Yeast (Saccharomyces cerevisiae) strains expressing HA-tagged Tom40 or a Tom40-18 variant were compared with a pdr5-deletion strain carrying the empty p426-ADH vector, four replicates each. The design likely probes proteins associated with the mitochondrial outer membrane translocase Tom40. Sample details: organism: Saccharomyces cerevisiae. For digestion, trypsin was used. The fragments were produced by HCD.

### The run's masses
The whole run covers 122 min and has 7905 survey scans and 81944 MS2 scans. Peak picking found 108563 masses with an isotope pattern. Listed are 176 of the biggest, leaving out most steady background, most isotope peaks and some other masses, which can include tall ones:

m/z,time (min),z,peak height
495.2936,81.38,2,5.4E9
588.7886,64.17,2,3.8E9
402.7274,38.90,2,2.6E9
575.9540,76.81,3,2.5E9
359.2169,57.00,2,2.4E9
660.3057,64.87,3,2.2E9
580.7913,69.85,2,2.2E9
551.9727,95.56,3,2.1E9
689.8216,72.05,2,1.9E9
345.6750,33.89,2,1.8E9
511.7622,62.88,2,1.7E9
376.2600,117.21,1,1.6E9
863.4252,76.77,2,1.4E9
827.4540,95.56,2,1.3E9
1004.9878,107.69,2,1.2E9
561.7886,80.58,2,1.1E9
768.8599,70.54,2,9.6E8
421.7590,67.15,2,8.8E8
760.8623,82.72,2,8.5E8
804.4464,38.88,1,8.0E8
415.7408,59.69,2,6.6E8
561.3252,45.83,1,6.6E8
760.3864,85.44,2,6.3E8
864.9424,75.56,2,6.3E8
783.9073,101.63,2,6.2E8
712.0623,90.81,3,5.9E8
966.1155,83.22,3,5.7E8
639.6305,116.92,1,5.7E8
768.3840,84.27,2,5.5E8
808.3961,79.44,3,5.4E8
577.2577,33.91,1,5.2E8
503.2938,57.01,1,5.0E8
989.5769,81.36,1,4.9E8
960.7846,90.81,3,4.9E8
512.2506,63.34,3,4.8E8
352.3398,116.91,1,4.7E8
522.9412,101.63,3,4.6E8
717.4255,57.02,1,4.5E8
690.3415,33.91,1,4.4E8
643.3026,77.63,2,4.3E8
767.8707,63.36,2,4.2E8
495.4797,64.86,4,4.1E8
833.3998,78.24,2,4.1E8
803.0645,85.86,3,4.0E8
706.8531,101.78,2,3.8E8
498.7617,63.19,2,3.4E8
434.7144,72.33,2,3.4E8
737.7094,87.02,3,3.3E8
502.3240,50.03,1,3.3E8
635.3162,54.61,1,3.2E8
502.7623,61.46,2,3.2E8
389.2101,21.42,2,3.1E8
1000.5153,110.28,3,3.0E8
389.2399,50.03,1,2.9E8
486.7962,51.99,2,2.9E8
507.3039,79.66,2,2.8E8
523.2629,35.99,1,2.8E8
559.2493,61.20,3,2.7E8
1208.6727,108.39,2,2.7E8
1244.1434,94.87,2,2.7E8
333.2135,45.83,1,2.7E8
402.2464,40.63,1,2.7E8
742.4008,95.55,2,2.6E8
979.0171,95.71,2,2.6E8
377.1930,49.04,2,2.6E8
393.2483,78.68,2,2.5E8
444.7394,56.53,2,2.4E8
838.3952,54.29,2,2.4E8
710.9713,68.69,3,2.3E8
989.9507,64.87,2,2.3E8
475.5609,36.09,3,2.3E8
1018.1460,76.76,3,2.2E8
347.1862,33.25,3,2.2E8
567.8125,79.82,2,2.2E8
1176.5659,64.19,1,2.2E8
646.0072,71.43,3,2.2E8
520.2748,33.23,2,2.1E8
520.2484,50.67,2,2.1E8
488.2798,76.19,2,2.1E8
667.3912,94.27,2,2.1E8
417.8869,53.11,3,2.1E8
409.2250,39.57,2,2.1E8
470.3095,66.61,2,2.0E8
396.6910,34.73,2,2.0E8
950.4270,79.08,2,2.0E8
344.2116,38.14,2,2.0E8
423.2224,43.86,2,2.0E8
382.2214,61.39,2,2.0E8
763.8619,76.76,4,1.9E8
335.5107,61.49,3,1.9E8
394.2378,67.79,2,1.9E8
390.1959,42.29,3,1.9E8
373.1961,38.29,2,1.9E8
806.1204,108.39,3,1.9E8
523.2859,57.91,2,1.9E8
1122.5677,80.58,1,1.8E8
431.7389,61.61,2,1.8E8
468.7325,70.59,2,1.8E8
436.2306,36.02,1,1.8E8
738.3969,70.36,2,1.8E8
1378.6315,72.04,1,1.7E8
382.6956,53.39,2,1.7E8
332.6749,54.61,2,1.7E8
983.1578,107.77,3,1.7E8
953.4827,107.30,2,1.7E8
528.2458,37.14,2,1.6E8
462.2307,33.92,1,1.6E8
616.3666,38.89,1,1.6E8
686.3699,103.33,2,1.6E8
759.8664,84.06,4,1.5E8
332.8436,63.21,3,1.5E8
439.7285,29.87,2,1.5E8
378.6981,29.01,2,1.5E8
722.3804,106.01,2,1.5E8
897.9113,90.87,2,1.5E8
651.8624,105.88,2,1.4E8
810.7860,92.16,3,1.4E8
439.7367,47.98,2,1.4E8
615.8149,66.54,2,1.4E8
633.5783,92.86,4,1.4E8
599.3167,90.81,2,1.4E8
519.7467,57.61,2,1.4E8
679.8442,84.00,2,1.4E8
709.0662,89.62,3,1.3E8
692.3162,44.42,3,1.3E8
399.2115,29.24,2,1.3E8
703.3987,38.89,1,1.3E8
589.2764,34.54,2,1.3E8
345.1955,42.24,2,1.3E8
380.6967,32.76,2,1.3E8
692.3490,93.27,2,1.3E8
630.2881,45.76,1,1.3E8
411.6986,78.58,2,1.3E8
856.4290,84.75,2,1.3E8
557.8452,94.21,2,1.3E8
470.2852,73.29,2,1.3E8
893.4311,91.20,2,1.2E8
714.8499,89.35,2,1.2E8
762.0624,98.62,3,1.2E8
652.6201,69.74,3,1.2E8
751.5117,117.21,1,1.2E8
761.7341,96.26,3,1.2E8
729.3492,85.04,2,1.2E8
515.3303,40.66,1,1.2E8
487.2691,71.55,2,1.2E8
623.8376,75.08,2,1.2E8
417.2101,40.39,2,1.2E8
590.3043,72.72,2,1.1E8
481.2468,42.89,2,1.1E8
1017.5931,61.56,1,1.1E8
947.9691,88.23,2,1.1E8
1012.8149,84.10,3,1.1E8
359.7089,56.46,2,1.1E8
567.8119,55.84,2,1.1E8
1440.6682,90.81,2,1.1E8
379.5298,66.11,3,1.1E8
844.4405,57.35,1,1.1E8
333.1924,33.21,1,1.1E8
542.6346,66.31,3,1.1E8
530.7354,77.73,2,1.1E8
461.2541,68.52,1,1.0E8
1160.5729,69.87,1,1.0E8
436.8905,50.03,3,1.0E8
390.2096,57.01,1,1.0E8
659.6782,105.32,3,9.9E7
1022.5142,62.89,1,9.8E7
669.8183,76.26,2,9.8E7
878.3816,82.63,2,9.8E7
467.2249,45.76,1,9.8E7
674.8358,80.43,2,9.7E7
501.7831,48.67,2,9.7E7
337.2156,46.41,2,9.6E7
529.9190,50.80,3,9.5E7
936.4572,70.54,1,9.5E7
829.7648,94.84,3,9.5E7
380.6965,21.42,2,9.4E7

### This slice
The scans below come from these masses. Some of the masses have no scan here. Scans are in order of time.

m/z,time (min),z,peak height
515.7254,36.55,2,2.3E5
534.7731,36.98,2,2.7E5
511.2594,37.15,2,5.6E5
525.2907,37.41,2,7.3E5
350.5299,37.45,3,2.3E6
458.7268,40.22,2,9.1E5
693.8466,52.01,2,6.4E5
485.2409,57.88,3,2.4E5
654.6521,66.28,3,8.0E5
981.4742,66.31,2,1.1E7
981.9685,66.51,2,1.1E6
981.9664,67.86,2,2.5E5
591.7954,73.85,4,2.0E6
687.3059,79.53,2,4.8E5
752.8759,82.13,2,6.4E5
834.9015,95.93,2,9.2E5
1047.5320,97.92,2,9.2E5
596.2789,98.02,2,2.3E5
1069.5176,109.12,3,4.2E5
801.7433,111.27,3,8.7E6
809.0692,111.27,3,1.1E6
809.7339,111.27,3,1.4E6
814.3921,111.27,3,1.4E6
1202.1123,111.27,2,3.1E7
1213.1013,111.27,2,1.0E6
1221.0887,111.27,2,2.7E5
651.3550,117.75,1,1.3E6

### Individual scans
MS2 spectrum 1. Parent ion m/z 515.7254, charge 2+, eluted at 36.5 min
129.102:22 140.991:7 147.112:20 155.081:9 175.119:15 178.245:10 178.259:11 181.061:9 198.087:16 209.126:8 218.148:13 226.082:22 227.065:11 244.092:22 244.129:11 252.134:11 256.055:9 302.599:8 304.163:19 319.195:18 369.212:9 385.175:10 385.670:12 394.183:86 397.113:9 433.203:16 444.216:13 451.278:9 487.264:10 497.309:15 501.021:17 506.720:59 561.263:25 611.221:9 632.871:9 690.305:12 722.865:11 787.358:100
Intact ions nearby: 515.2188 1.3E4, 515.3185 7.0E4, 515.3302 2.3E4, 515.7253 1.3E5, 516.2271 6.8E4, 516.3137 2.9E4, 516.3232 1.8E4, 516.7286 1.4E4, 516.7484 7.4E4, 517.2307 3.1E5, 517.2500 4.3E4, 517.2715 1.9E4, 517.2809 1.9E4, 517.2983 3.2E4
Assignment: QDPEQEER - confident, 99%
Peak assignments: y1 = 175.119, y2 = 304.163, y3 = 433.203, y4 = 561.263, y5 = 690.305, y6 = 787.358, y6^2 = 394.183, b2 = 244.092, y6-18^2 = 385.175, y6-17^2 = 385.670, b2-18 = 226.082, b2-17 = 227.065, prec-18^2 = 506.720

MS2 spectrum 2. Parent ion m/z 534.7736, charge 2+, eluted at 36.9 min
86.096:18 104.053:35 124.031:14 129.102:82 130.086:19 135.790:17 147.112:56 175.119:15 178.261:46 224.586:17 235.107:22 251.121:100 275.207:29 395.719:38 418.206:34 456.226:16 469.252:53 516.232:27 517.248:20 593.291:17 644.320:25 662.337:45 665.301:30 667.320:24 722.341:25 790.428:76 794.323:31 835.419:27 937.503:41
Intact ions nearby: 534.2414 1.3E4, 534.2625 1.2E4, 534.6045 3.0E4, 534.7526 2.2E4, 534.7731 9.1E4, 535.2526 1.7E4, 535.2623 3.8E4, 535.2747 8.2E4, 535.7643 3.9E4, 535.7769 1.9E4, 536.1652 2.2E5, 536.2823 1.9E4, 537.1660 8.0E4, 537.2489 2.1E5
Assignment: MFKEEEKK - confident, 99%
Peak assignments: y1 = 147.112, y2 = 275.207, y5 = 662.337, y6 = 790.428, y6^2 = 395.719, y7 = 937.503, y7^2 = 469.252, b5 = 665.301, b6 = 794.323, y1-18 = 129.102, y1-17 = 130.086, y5-18 = 644.320, a2 = 251.121, int(KEEE) = 516.232, immonium M = 104.053

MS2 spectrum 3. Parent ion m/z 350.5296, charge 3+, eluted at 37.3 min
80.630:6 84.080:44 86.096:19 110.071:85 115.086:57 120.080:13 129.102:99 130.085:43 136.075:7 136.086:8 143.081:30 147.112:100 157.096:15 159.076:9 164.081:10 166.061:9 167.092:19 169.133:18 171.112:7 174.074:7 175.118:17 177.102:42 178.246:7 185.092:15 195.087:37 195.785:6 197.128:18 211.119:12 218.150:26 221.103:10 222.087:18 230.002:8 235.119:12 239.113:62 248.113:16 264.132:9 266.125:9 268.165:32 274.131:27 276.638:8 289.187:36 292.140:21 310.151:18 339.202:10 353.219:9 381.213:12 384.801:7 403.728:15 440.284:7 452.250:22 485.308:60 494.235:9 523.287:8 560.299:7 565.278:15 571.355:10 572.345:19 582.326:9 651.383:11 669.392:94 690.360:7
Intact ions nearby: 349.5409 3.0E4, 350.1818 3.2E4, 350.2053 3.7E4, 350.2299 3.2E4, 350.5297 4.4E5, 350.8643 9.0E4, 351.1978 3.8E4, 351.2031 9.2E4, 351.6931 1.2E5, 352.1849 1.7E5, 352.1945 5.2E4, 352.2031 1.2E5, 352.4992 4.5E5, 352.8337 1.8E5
Assignment: AATHPSPVAAK - confident, 99%
Peak assignments: y1 = 147.112, y2 = 218.150, y3 = 289.187, y5 = 485.308, y6 = 572.345, y7 = 669.392, y8^2 = 403.728, b2 = 143.081, b6 = 565.278, y1-18 = 129.102, y1-17 = 130.085, y7-18 = 651.383, b6-18^2 = 274.131, a2 = 115.086, int(PS-28) = 157.096, int(PV-28) = 169.133, int(VA) = 171.112, int(PS) = 185.092, int(PV) = 197.128, int(TH-28) = 211.119, int(TH-18) = 221.103, int(HP) = 235.119, int(TH) = 239.113, int(PVA) = 268.165, int(ATH-18) = 292.140, int(ATH) = 310.151, int(PVAA) = 339.202, int(PSPV) = 381.213, int(PSPVA) = 452.250, int(PSPVAA) = 523.287, immonium K-17 = 84.080, immonium H = 110.071

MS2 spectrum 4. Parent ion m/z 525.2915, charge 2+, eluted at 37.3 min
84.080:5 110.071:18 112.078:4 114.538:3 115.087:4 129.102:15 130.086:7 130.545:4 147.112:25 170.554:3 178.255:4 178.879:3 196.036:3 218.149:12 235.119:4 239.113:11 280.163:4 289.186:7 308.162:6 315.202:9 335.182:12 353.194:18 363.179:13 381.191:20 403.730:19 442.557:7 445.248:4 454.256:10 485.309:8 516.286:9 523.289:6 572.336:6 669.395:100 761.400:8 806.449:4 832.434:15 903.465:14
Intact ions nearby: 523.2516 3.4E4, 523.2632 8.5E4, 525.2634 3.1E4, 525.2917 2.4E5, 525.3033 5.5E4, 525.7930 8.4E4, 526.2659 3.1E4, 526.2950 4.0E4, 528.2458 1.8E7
Same neutral mass as scan 3, at another charge and at about the same time. The peaks in common include scan 3's y1, y2, y3, y5, y6, y7 and y8^2.
Assignment: AATHPSPVAAK - confident, 99%
Peak assignments: y1 = 147.112, y2 = 218.149, y3 = 289.186, y5 = 485.309, y6 = 572.336, y7 = 669.395, y8 = 806.449, y8^2 = 403.730, y9^2 = 454.256, b4 = 381.191, b8 = 761.400, b9 = 832.434, b10 = 903.465, y1-18 = 129.102, y1-17 = 130.086, y9-18^2 = 445.248, b4-18 = 363.179, a2 = 115.087, a4 = 353.194, prec-18^2 = 516.286, int(HP) = 235.119, int(TH) = 239.113, int(PSPVAA) = 523.289, immonium K-17 = 84.080, immonium H = 110.071

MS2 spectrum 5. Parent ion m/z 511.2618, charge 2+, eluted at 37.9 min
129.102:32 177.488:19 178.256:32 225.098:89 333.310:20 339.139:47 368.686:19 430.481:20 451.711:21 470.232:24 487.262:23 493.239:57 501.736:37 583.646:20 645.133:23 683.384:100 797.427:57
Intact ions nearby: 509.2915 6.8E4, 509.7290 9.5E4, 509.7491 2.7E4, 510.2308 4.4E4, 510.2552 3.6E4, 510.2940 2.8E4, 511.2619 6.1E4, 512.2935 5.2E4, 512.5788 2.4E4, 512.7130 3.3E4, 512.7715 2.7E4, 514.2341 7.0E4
Assignment: SHNPVPSQR - probable, 90%
Peak assignments: y4 = 487.262, y6 = 683.384, y7 = 797.427, b2 = 225.098, b3 = 339.139, y4-17 = 470.232

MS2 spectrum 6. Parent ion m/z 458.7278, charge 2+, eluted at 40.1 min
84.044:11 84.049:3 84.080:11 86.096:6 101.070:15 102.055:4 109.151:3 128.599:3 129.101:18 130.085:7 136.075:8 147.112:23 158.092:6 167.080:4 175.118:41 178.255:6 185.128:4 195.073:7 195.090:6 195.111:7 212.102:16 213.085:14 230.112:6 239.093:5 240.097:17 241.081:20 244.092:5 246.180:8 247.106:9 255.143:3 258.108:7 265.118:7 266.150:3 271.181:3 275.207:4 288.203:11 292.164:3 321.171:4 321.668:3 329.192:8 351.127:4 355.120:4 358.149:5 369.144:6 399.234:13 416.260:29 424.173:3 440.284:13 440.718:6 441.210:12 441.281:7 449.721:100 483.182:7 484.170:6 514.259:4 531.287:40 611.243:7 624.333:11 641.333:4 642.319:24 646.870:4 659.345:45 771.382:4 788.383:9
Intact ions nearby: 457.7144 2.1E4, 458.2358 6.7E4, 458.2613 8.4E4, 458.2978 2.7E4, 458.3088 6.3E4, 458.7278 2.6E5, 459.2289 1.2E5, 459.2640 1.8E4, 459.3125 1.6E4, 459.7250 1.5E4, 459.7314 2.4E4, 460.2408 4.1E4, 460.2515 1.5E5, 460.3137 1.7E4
Assignment: QEQDQIR - confident, 99%
Peak assignments: y1 = 175.118, y2 = 288.203, y3 = 416.260, y4 = 531.287, y4^2 = 266.150, y5 = 659.345, y6 = 788.383, b2 = 258.108, y1-17 = 158.092, y3-17 = 399.234, y4-17 = 514.259, y5-18 = 641.333, y5-17 = 642.319, y5-18^2 = 321.171, b2-18 = 240.097, b2-17 = 241.081, b4-18 = 483.182, b4-17 = 484.170, b5-18 = 611.243, a1 = 101.070, a2 = 230.112, prec-18^2 = 449.721, int(QD) = 244.092, immonium E-18 = 84.044, immonium L/I = 86.096, immonium E = 102.055

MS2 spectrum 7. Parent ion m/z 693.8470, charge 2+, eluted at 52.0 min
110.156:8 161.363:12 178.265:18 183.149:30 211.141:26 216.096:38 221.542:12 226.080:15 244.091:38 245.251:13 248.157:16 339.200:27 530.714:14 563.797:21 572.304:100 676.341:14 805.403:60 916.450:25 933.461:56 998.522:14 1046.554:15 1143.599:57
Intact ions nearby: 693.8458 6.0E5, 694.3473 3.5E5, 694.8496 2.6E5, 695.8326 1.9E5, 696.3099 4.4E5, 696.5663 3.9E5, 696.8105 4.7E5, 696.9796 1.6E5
Assignment: NEPLQTQDAAATK - probable, 90%
Peak assignments: y2 = 248.157, y8 = 805.403, y9 = 933.461, y10 = 1046.554, y11 = 1143.599, y11^2 = 572.304, b2 = 244.091, y9-17 = 916.450, y11-17^2 = 563.797, b2-18 = 226.080, a2 = 216.096, int(PLQ) = 339.200

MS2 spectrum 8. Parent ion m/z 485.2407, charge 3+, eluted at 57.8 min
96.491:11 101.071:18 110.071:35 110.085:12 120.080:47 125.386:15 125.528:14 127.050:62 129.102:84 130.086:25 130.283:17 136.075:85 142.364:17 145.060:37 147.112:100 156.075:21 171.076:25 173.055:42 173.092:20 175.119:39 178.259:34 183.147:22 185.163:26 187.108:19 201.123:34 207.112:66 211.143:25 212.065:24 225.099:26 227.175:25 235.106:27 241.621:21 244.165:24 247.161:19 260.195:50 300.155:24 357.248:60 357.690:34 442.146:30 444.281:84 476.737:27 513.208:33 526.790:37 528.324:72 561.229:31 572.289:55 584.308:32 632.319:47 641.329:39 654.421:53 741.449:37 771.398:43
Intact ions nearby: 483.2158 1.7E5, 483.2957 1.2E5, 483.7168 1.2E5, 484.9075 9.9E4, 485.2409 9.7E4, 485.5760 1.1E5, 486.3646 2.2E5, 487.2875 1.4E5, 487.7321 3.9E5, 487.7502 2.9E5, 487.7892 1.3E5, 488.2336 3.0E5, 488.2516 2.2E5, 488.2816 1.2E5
Assignment: GDNNSSHSPISPLK via the M+1 peak - probable, 95%
Peak assignments: y1 = 147.112, y2 = 260.195, y3 = 357.248, y4 = 444.281, y6 = 654.421, y7 = 741.449, y10^2 = 526.790, b2 = 173.055, y1-18 = 129.102, y1-17 = 130.086, y12-17^2 = 632.319, a2 = 145.060, immonium H = 110.071

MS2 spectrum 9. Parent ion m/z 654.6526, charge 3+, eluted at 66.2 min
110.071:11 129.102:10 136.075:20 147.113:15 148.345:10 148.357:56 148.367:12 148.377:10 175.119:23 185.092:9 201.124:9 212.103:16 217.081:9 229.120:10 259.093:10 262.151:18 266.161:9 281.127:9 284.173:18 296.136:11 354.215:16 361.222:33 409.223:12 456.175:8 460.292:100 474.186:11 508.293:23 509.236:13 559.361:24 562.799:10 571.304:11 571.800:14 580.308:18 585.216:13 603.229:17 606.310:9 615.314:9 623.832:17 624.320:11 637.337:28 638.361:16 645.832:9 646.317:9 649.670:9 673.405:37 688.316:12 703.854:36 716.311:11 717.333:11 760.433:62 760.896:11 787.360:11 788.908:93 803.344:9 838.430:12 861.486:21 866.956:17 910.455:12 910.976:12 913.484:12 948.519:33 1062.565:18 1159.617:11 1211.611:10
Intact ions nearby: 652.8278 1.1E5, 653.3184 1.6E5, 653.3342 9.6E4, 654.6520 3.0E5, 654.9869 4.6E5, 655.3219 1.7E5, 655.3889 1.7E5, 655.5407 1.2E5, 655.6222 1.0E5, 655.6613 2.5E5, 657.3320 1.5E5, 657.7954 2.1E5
Assignment: AGSEEEISPNSTSNVVVSR - confident, 99%
Peak assignments: y1 = 175.119, y2 = 262.151, y3 = 361.222, y4 = 460.292, y5 = 559.361, y6 = 673.405, y7 = 760.433, y8 = 861.486, y9 = 948.519, y10 = 1062.565, y11 = 1159.617, y11^2 = 580.308, y12^2 = 623.832, b5 = 474.186, b6 = 603.229, b7 = 716.311, b8 = 803.344, y11-18^2 = 571.304, y11-17^2 = 571.800, y12-17^2 = 615.314, b5-18 = 456.175, b6-18 = 585.216, a7 = 688.316, int(SP) = 185.092, int(IS) = 201.124, int(PN) = 212.103, int(SE) = 217.081, int(EE) = 259.093

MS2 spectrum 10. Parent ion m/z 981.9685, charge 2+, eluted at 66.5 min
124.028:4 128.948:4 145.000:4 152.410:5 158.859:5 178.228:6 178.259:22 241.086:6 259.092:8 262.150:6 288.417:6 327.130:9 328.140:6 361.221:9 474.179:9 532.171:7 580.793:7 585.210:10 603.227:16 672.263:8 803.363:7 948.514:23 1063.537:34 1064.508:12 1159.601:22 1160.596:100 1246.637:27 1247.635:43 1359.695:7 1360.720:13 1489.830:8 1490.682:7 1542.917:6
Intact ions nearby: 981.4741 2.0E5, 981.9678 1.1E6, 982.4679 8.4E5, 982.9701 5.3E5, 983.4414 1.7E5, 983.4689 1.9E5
Relative to scan 9, the neutral mass is about 0.99 Da heavier. Shared peaks include that scan's b5, b6, y2, y3 and y9. Moved by the same mass, divided by the ion's charge: that scan's y10 to 1063.537, y11 to 1160.596, y11^2 to 580.793.
Assignment: AGSEEEISPN(+0.98)STSNVVVSR - probable, 90%
Peak assignments: y2 = 262.150, y3 = 361.221, y9 = 948.514, y10 = 1063.537, y11 = 1160.596, y11^2 = 580.793, y12 = 1247.635, y13 = 1360.720, b5 = 474.179, b6 = 603.227, b4-18 = 327.130, b6-18 = 585.210, int(EE) = 259.092

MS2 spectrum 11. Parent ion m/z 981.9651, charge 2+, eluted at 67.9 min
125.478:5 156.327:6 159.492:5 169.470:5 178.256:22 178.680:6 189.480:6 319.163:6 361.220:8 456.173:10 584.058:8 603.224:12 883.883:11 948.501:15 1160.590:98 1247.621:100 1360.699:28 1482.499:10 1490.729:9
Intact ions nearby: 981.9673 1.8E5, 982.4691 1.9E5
Same precursor as scan 10. Shared peaks include scan 10's b6, y3, y9, y11, y12 and y13.
Assignment: AGSEEEISPN(+0.98)STSNVVVSR - probable, 85%; another sequence or form - unlikely, 15%
Peak assignments: y3 = 361.220, y9 = 948.501, y11 = 1160.590, y12 = 1247.621, y13 = 1360.699, b6 = 603.224, b5-18 = 456.173

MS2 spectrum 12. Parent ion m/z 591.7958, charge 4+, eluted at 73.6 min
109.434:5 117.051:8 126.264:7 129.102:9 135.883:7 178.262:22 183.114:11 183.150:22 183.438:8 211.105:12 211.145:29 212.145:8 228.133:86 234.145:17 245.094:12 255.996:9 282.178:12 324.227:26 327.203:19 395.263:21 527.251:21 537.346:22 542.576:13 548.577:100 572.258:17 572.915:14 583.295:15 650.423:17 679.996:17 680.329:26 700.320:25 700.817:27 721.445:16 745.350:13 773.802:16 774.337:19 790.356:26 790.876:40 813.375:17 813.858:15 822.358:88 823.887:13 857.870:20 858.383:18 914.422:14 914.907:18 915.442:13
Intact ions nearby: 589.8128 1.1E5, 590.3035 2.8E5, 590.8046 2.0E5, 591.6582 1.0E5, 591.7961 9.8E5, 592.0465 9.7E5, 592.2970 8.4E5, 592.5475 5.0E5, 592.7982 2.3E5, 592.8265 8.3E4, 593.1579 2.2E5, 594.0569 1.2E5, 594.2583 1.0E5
Assignment: LNVPLLAPM(+15.99)SQSNTHESSHASK - probable, 90%
Peak assignments: y2 = 234.145, y7 = 745.350, y13^2 = 700.320, y15^2 = 822.358, y15^3 = 548.577, y16^2 = 857.870, y16^3 = 572.258, y17^2 = 914.422, y19^3 = 679.996, b2 = 228.133, b3 = 327.203, b5 = 537.346, b6 = 650.423, y1-18 = 129.102, y15-64^2 = 790.356, y15-17^2 = 813.858, b2-17 = 211.105, int(PL-28) = 183.150, int(PL) = 211.145, int(PLL) = 324.227, y19^3 13C = 680.329, y13^2 13C = 700.817

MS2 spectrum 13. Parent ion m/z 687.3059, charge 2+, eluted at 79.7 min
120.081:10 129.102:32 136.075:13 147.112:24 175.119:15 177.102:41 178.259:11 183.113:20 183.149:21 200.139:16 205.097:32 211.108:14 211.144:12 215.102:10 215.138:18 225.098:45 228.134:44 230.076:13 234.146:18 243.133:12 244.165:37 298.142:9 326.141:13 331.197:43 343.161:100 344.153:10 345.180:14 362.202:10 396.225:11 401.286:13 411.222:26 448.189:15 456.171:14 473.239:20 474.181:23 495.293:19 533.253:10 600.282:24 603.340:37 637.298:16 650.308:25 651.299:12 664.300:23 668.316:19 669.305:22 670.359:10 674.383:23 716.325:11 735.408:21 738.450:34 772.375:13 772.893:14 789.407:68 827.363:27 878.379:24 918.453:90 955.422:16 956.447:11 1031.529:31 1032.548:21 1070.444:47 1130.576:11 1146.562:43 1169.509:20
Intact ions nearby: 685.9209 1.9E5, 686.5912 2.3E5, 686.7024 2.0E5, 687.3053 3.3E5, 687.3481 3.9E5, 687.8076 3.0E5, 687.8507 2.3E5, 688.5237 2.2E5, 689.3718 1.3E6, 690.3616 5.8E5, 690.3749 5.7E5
Assignment: GFVDQYMSDPSK - confident, 99%
Peak assignments: y1 = 147.112, y2 = 234.146, y3 = 331.197, y5 = 533.253, y6 = 664.300, y7 = 827.363, y8 = 955.422, y9 = 1070.444, y10 = 1169.509, b2 = 205.097, y1-18 = 129.102, a2 = 177.102, int(VDQ) = 343.161, immonium F = 120.081, immonium Y = 136.075

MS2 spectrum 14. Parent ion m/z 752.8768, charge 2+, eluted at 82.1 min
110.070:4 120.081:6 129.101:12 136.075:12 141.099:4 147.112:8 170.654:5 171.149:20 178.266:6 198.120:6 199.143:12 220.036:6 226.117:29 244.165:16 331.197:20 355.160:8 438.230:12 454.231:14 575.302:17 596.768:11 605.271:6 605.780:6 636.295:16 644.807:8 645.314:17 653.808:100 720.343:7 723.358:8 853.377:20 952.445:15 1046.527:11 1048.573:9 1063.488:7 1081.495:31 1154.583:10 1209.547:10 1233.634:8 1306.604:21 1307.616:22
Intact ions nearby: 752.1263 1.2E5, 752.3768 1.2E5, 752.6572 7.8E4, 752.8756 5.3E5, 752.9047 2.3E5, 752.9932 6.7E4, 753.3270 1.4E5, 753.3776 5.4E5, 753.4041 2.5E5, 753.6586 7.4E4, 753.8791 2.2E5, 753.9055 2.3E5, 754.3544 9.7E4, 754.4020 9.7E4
Assignment: VVPQEVYDHYQK - confident, 99%
Peak assignments: y1 = 147.112, y3 = 438.230, y4 = 575.302, y6 = 853.377, y7 = 952.445, y8 = 1081.495, y9 = 1209.547, y9^2 = 605.271, y10 = 1306.604, y10^2 = 653.808, b2 = 199.143, y1-18 = 129.101, y8-18 = 1063.488, y9-17^2 = 596.768, y10-18^2 = 644.807, a2 = 171.149, int(PQ) = 226.117, int(PQE) = 355.160, int(VPQE) = 454.231, immonium H = 110.070, immonium Y = 136.075, y10 13C = 1307.616

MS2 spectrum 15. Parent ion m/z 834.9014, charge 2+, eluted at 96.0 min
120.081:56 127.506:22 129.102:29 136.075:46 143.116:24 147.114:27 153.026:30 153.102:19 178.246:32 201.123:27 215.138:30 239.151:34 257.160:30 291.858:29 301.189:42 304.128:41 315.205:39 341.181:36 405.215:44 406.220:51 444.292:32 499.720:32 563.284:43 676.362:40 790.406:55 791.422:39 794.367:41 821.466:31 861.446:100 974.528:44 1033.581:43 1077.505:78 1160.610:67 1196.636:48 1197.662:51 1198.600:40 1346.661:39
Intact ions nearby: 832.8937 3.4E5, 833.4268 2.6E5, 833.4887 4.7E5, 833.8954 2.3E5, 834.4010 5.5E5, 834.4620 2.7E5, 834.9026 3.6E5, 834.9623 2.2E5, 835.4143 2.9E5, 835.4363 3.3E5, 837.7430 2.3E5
Assignment: SSFGEDALANLC[+71.0371]IEK via the M+1 peak - probable, 90%
Peak assignments: y1 = 147.114, y4 = 563.284, y5 = 676.362, y6 = 790.406, y7 = 861.446, y8 = 974.528, y10 = 1160.610, y12 = 1346.661, y1-18 = 129.102, b3-18 = 304.128, immonium F = 120.081

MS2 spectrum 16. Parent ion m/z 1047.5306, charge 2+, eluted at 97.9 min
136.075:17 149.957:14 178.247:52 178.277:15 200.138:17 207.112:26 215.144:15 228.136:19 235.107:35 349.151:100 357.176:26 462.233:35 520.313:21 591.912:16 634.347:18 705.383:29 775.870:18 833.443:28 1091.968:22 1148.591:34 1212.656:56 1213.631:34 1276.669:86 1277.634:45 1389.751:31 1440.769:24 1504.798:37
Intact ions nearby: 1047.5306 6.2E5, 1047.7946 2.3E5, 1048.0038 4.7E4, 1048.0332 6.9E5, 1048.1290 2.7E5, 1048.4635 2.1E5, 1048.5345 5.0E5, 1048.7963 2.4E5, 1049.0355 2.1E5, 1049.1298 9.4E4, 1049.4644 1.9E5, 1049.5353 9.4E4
Assignment: AYNLQDLGADTVQANLM(+15.99)LK - confident, 99%
Peak assignments: y4 = 520.313, y5 = 634.347, y6 = 705.383, y7 = 833.443, y10 = 1148.591, y12 = 1276.669, y13 = 1389.751, b2 = 235.107, b3 = 349.151, b4 = 462.233, y12-64 = 1212.656, y14-64 = 1440.769, a2 = 207.112, int(LQD) = 357.176, immonium Y = 136.075

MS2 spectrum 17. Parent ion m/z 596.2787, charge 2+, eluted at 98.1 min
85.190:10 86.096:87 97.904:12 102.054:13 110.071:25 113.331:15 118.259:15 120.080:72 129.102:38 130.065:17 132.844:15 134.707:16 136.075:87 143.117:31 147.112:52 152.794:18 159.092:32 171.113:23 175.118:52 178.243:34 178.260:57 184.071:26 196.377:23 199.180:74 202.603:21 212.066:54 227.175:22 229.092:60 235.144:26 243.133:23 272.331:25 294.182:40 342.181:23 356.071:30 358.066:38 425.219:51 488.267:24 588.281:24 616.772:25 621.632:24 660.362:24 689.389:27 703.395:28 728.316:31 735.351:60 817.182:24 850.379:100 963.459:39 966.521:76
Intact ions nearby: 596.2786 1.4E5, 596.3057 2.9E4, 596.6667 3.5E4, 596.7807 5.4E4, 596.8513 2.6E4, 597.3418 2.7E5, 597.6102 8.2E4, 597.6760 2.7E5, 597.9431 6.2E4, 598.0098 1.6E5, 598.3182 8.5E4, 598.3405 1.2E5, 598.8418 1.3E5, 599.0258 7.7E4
Assignment: NNLDFYMFK - confident, 99%
Peak assignments: y1 = 147.112, y2 = 294.182, y3 = 425.219, y4 = 588.281, y5 = 735.351, y6 = 850.379, y7 = 963.459, b2 = 229.092, b3 = 342.181, y1-18 = 129.102, b2-17 = 212.066, immonium L/I = 86.096, immonium F = 120.080, immonium Y = 136.075

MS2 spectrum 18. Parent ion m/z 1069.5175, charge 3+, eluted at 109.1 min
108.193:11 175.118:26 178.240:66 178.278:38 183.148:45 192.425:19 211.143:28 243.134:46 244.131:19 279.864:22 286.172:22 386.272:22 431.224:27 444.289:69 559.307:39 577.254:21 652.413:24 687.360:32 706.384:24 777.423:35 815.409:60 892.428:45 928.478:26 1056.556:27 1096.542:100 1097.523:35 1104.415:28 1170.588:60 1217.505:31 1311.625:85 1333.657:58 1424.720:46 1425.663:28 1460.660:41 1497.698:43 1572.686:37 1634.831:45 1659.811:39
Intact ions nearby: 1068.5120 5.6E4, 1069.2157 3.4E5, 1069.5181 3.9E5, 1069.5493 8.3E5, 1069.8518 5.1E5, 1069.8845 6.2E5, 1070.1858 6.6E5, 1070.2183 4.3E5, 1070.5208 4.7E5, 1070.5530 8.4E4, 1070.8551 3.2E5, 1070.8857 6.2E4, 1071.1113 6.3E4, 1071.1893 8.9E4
Assignment: LEIPEFM(+15.99)HDESDIPILSQGFDAFDGLVR - probable, 90%
Peak assignments: y1 = 175.118, y4 = 444.289, y5 = 559.307, y6 = 706.384, y7 = 777.423, y10 = 1096.542, y12 = 1311.625, y13 = 1424.720, y15 = 1634.831, y20^2 = 1097.523, b2 = 243.134, b13 = 1572.686

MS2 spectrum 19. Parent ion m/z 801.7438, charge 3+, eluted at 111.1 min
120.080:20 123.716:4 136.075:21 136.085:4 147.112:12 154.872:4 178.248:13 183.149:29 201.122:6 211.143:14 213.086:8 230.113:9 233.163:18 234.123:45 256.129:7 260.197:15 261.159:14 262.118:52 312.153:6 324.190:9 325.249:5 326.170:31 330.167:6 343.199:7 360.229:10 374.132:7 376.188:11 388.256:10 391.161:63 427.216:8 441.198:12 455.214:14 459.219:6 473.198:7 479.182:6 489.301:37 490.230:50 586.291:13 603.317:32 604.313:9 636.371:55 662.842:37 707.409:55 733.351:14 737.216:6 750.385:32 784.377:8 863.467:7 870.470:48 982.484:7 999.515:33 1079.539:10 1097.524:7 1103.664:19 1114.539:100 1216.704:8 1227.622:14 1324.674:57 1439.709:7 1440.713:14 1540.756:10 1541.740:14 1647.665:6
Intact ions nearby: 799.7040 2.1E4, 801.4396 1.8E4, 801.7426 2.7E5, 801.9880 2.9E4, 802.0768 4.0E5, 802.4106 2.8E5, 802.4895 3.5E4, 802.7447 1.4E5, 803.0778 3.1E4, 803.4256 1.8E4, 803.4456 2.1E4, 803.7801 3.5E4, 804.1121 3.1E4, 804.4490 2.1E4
Assignment: NFEVLFLTDPIDEYAFTQLK - confident, 99%
Peak assignments: y1 = 147.112, y2 = 260.197, y3 = 388.256, y4 = 489.301, y5 = 636.371, y6 = 707.409, y7 = 870.470, y8 = 999.515, y9 = 1114.539, y10 = 1227.622, y11 = 1324.674, y11^2 = 662.842, y12 = 1439.709, y13 = 1540.756, b2 = 262.118, b3 = 391.161, b4 = 490.230, b5 = 603.317, b6 = 750.385, b7 = 863.467, b9 = 1079.539, y8-17 = 982.484, y9-17 = 1097.524, b3-17 = 374.132, b4-17 = 473.198, b5-17 = 586.291, b6-17 = 733.351, a2 = 234.123, int(PI-28) = 183.149, int(PI) = 211.143, int(DP) = 213.086, int(TQ) = 230.113, int(LF-28) = 233.163, int(LF) = 261.159, int(LTD-18) = 312.153, int(DPI) = 326.170, int(LTD) = 330.167, int(TQL) = 343.199, int(VLF) = 360.229, int(FEV) = 376.188, int(LTDP) = 427.216, int(DPID) = 441.198, int(PIDE) = 455.214, immonium F = 120.080, immonium Y = 136.075

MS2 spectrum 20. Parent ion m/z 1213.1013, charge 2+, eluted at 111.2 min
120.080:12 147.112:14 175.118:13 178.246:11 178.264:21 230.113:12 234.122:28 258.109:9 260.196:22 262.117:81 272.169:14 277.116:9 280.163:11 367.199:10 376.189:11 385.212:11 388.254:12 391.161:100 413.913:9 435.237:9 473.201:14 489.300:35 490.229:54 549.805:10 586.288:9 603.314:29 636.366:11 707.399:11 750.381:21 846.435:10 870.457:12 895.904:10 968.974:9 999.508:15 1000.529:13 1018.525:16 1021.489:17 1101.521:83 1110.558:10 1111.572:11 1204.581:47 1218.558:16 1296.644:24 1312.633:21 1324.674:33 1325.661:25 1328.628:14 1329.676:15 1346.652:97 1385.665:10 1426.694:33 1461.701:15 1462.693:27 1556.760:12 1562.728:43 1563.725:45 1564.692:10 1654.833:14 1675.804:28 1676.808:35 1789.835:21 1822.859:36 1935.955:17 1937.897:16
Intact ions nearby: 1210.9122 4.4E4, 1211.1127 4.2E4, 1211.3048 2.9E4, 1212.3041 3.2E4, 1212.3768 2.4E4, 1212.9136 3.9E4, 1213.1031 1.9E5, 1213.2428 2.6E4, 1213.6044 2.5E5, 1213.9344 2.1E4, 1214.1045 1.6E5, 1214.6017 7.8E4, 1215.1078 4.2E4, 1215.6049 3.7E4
Compared with scan 19, this peptide measures about 21.98 Da heavier. Recurring here: scan 19's y2, y3, y4, y5, y6, y7, y8 and y11. Shifted by that mass: scan 19's b9 to 1101.521, y12 to 1461.701, y13 to 1562.728.
Assignment: NFEVLFLTDPIDEYAFTQLK with a sodium ion in place of a proton (+21.982 Da); the site is not settled - probable, 90%
Peak assignments: y1 = 147.112, y2 = 260.196, y3 = 388.254, y4 = 489.300, y5 = 636.366, y6 = 707.399, y7 = 870.457, y8 = 999.508, y11 = 1324.674, y12 = 1461.701, y13 = 1562.728, y14 = 1675.804, y15 = 1822.859, y16 = 1935.955, b2 = 262.117, b3 = 391.161, b4 = 490.229, b5 = 603.314, b6 = 750.381, b9 = 1101.521, b12 = 1426.694, b15 = 1789.835, b4-17 = 473.201, b5-17 = 586.288, b7-17 = 846.435, a2 = 234.122, prec-17^2 = 1204.581, int(TQ) = 230.113, int(FE) = 277.116, immonium F = 120.080, y13 13C = 1563.725, y14 13C = 1676.808

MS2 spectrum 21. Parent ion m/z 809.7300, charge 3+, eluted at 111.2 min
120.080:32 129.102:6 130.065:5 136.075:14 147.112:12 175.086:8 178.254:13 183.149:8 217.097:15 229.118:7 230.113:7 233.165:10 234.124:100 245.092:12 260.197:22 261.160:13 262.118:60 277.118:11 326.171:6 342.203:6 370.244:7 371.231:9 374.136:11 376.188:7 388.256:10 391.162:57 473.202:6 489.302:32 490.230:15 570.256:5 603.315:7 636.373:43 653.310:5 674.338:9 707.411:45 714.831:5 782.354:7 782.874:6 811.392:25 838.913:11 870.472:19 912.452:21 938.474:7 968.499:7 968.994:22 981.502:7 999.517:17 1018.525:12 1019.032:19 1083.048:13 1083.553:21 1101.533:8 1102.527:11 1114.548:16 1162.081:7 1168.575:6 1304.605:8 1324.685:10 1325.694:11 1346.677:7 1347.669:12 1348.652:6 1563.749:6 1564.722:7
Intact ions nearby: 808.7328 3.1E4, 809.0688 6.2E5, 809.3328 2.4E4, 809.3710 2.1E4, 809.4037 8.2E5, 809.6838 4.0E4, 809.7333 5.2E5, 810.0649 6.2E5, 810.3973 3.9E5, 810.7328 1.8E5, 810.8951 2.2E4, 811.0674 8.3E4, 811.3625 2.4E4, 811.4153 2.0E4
Relative to scan 19, this peptide measures about 23.96 Da heavier. Recurring here: scan 19's y3, y4, y5, y6, y7, y8, y9 and y11. Moved by the same mass: that scan's y13 to 1564.722.
Assignment: NFEVLFLTDPIDEYAFTQLK + an aluminium ion in place of three protons (+23.958 Da) (site open) - probable, 90%
Peak assignments: y1 = 147.112, y2 = 260.197, y3 = 388.256, y4 = 489.302, y5 = 636.373, y6 = 707.411, y7 = 870.472, y8 = 999.517, y9 = 1114.548, y11 = 1324.685, y13 = 1564.722, b2 = 262.118, b3 = 391.162, b4 = 490.230, b5 = 603.315, y1-18 = 129.102, y3-18 = 370.244, y3-17 = 371.231, y8-18 = 981.502, b2-17 = 245.092, b3-17 = 374.136, b4-17 = 473.202, a2 = 234.124, int(EV) = 229.118, int(TQ) = 230.113, int(LF-28) = 233.165, int(LF) = 261.160, int(FE) = 277.118, int(PID) = 326.171, int(EVL) = 342.203, int(FEV) = 376.188, immonium F = 120.080, immonium Y = 136.075, y11 13C = 1325.694

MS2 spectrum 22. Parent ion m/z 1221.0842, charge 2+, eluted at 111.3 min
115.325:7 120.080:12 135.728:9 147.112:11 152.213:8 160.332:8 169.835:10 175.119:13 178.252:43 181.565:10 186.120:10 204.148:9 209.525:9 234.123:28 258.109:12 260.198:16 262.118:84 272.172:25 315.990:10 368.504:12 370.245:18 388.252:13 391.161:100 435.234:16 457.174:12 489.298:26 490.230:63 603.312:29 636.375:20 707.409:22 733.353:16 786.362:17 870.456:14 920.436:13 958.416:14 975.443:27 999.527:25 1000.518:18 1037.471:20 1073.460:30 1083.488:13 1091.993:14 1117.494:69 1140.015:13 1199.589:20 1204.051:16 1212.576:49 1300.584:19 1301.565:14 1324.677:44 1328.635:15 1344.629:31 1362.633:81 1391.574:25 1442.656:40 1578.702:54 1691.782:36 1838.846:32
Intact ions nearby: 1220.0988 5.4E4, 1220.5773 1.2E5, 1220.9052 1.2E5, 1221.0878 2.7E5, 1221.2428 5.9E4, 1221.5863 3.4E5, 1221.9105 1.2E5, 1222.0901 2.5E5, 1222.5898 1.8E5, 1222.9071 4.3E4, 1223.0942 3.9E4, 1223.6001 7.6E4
Against scan 19, the neutral mass is about 37.94 Da heavier. Shared peaks include that scan's y2, y3, y4, y5, y6, y7, y8 and y11. Moved by the same mass: that scan's b9 to 1117.494, y13 to 1578.702.
Assignment: NFEVLFLTDPIDEYAFTQLK + a calcium ion in place of two protons (+37.947 Da) (site open) - probable, 90%
Peak assignments: y1 = 147.112, y2 = 260.198, y3 = 388.252, y4 = 489.298, y5 = 636.375, y6 = 707.409, y7 = 870.456, y8 = 999.527, y11 = 1324.677, y13 = 1578.702, y14 = 1691.782, y15 = 1838.846, b2 = 262.118, b3 = 391.161, b4 = 490.230, b5 = 603.312, b9 = 1117.494, b12 = 1442.656, y3-18 = 370.245, b6-17 = 733.353, a2 = 234.123, prec-17^2 = 1212.576, immonium F = 120.080

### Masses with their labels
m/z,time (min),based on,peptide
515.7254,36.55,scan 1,QDPEQEER
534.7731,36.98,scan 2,MFKEEEKK
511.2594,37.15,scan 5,SHNPVPSQR
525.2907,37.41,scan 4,AATHPSPVAAK
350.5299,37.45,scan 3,AATHPSPVAAK
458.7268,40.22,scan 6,QEQDQIR
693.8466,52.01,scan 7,NEPLQTQDAAATK
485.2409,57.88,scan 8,GDNNSSHSPISPLK via the M+1 peak
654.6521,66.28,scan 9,AGSEEEISPNSTSNVVVSR
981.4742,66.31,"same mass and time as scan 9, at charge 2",AGSEEEISPNSTSNVVVSR
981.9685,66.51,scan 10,AGSEEEISPN(+0.98)STSNVVVSR
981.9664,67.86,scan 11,AGSEEEISPN(+0.98)STSNVVVSR
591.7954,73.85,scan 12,LNVPLLAPM(+15.99)SQSNTHESSHASK
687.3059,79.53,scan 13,GFVDQYMSDPSK
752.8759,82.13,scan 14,VVPQEVYDHYQK
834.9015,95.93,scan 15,SSFGEDALANLC[+71.0371]IEK via the M+1 peak
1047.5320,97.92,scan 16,AYNLQDLGADTVQANLM(+15.99)LK
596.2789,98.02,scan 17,NNLDFYMFK
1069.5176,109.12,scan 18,LEIPEFM(+15.99)HDESDIPILSQGFDAFDGLVR
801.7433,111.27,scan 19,NFEVLFLTDPIDEYAFTQLK
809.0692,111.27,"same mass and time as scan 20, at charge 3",NFEVLFLTDPIDEYAFTQLK + a sodium ion in place of a proton (+21.982 Da) (site open)
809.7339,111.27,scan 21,NFEVLFLTDPIDEYAFTQLK with an aluminium ion in place of three protons (+23.958 Da); the site is not settled
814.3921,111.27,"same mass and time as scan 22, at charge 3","NFEVLFLTDPIDEYAFTQLK and a calcium ion in place of two protons (+37.947 Da), position not fixed by the fragments"
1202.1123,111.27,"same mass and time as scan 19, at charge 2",NFEVLFLTDPIDEYAFTQLK
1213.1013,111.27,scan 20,NFEVLFLTDPIDEYAFTQLK with a sodium ion in place of a proton (+21.982 Da) (unlocalised)
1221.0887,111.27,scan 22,NFEVLFLTDPIDEYAFTQLK + a calcium ion in place of two protons (+37.947 Da) (site open)
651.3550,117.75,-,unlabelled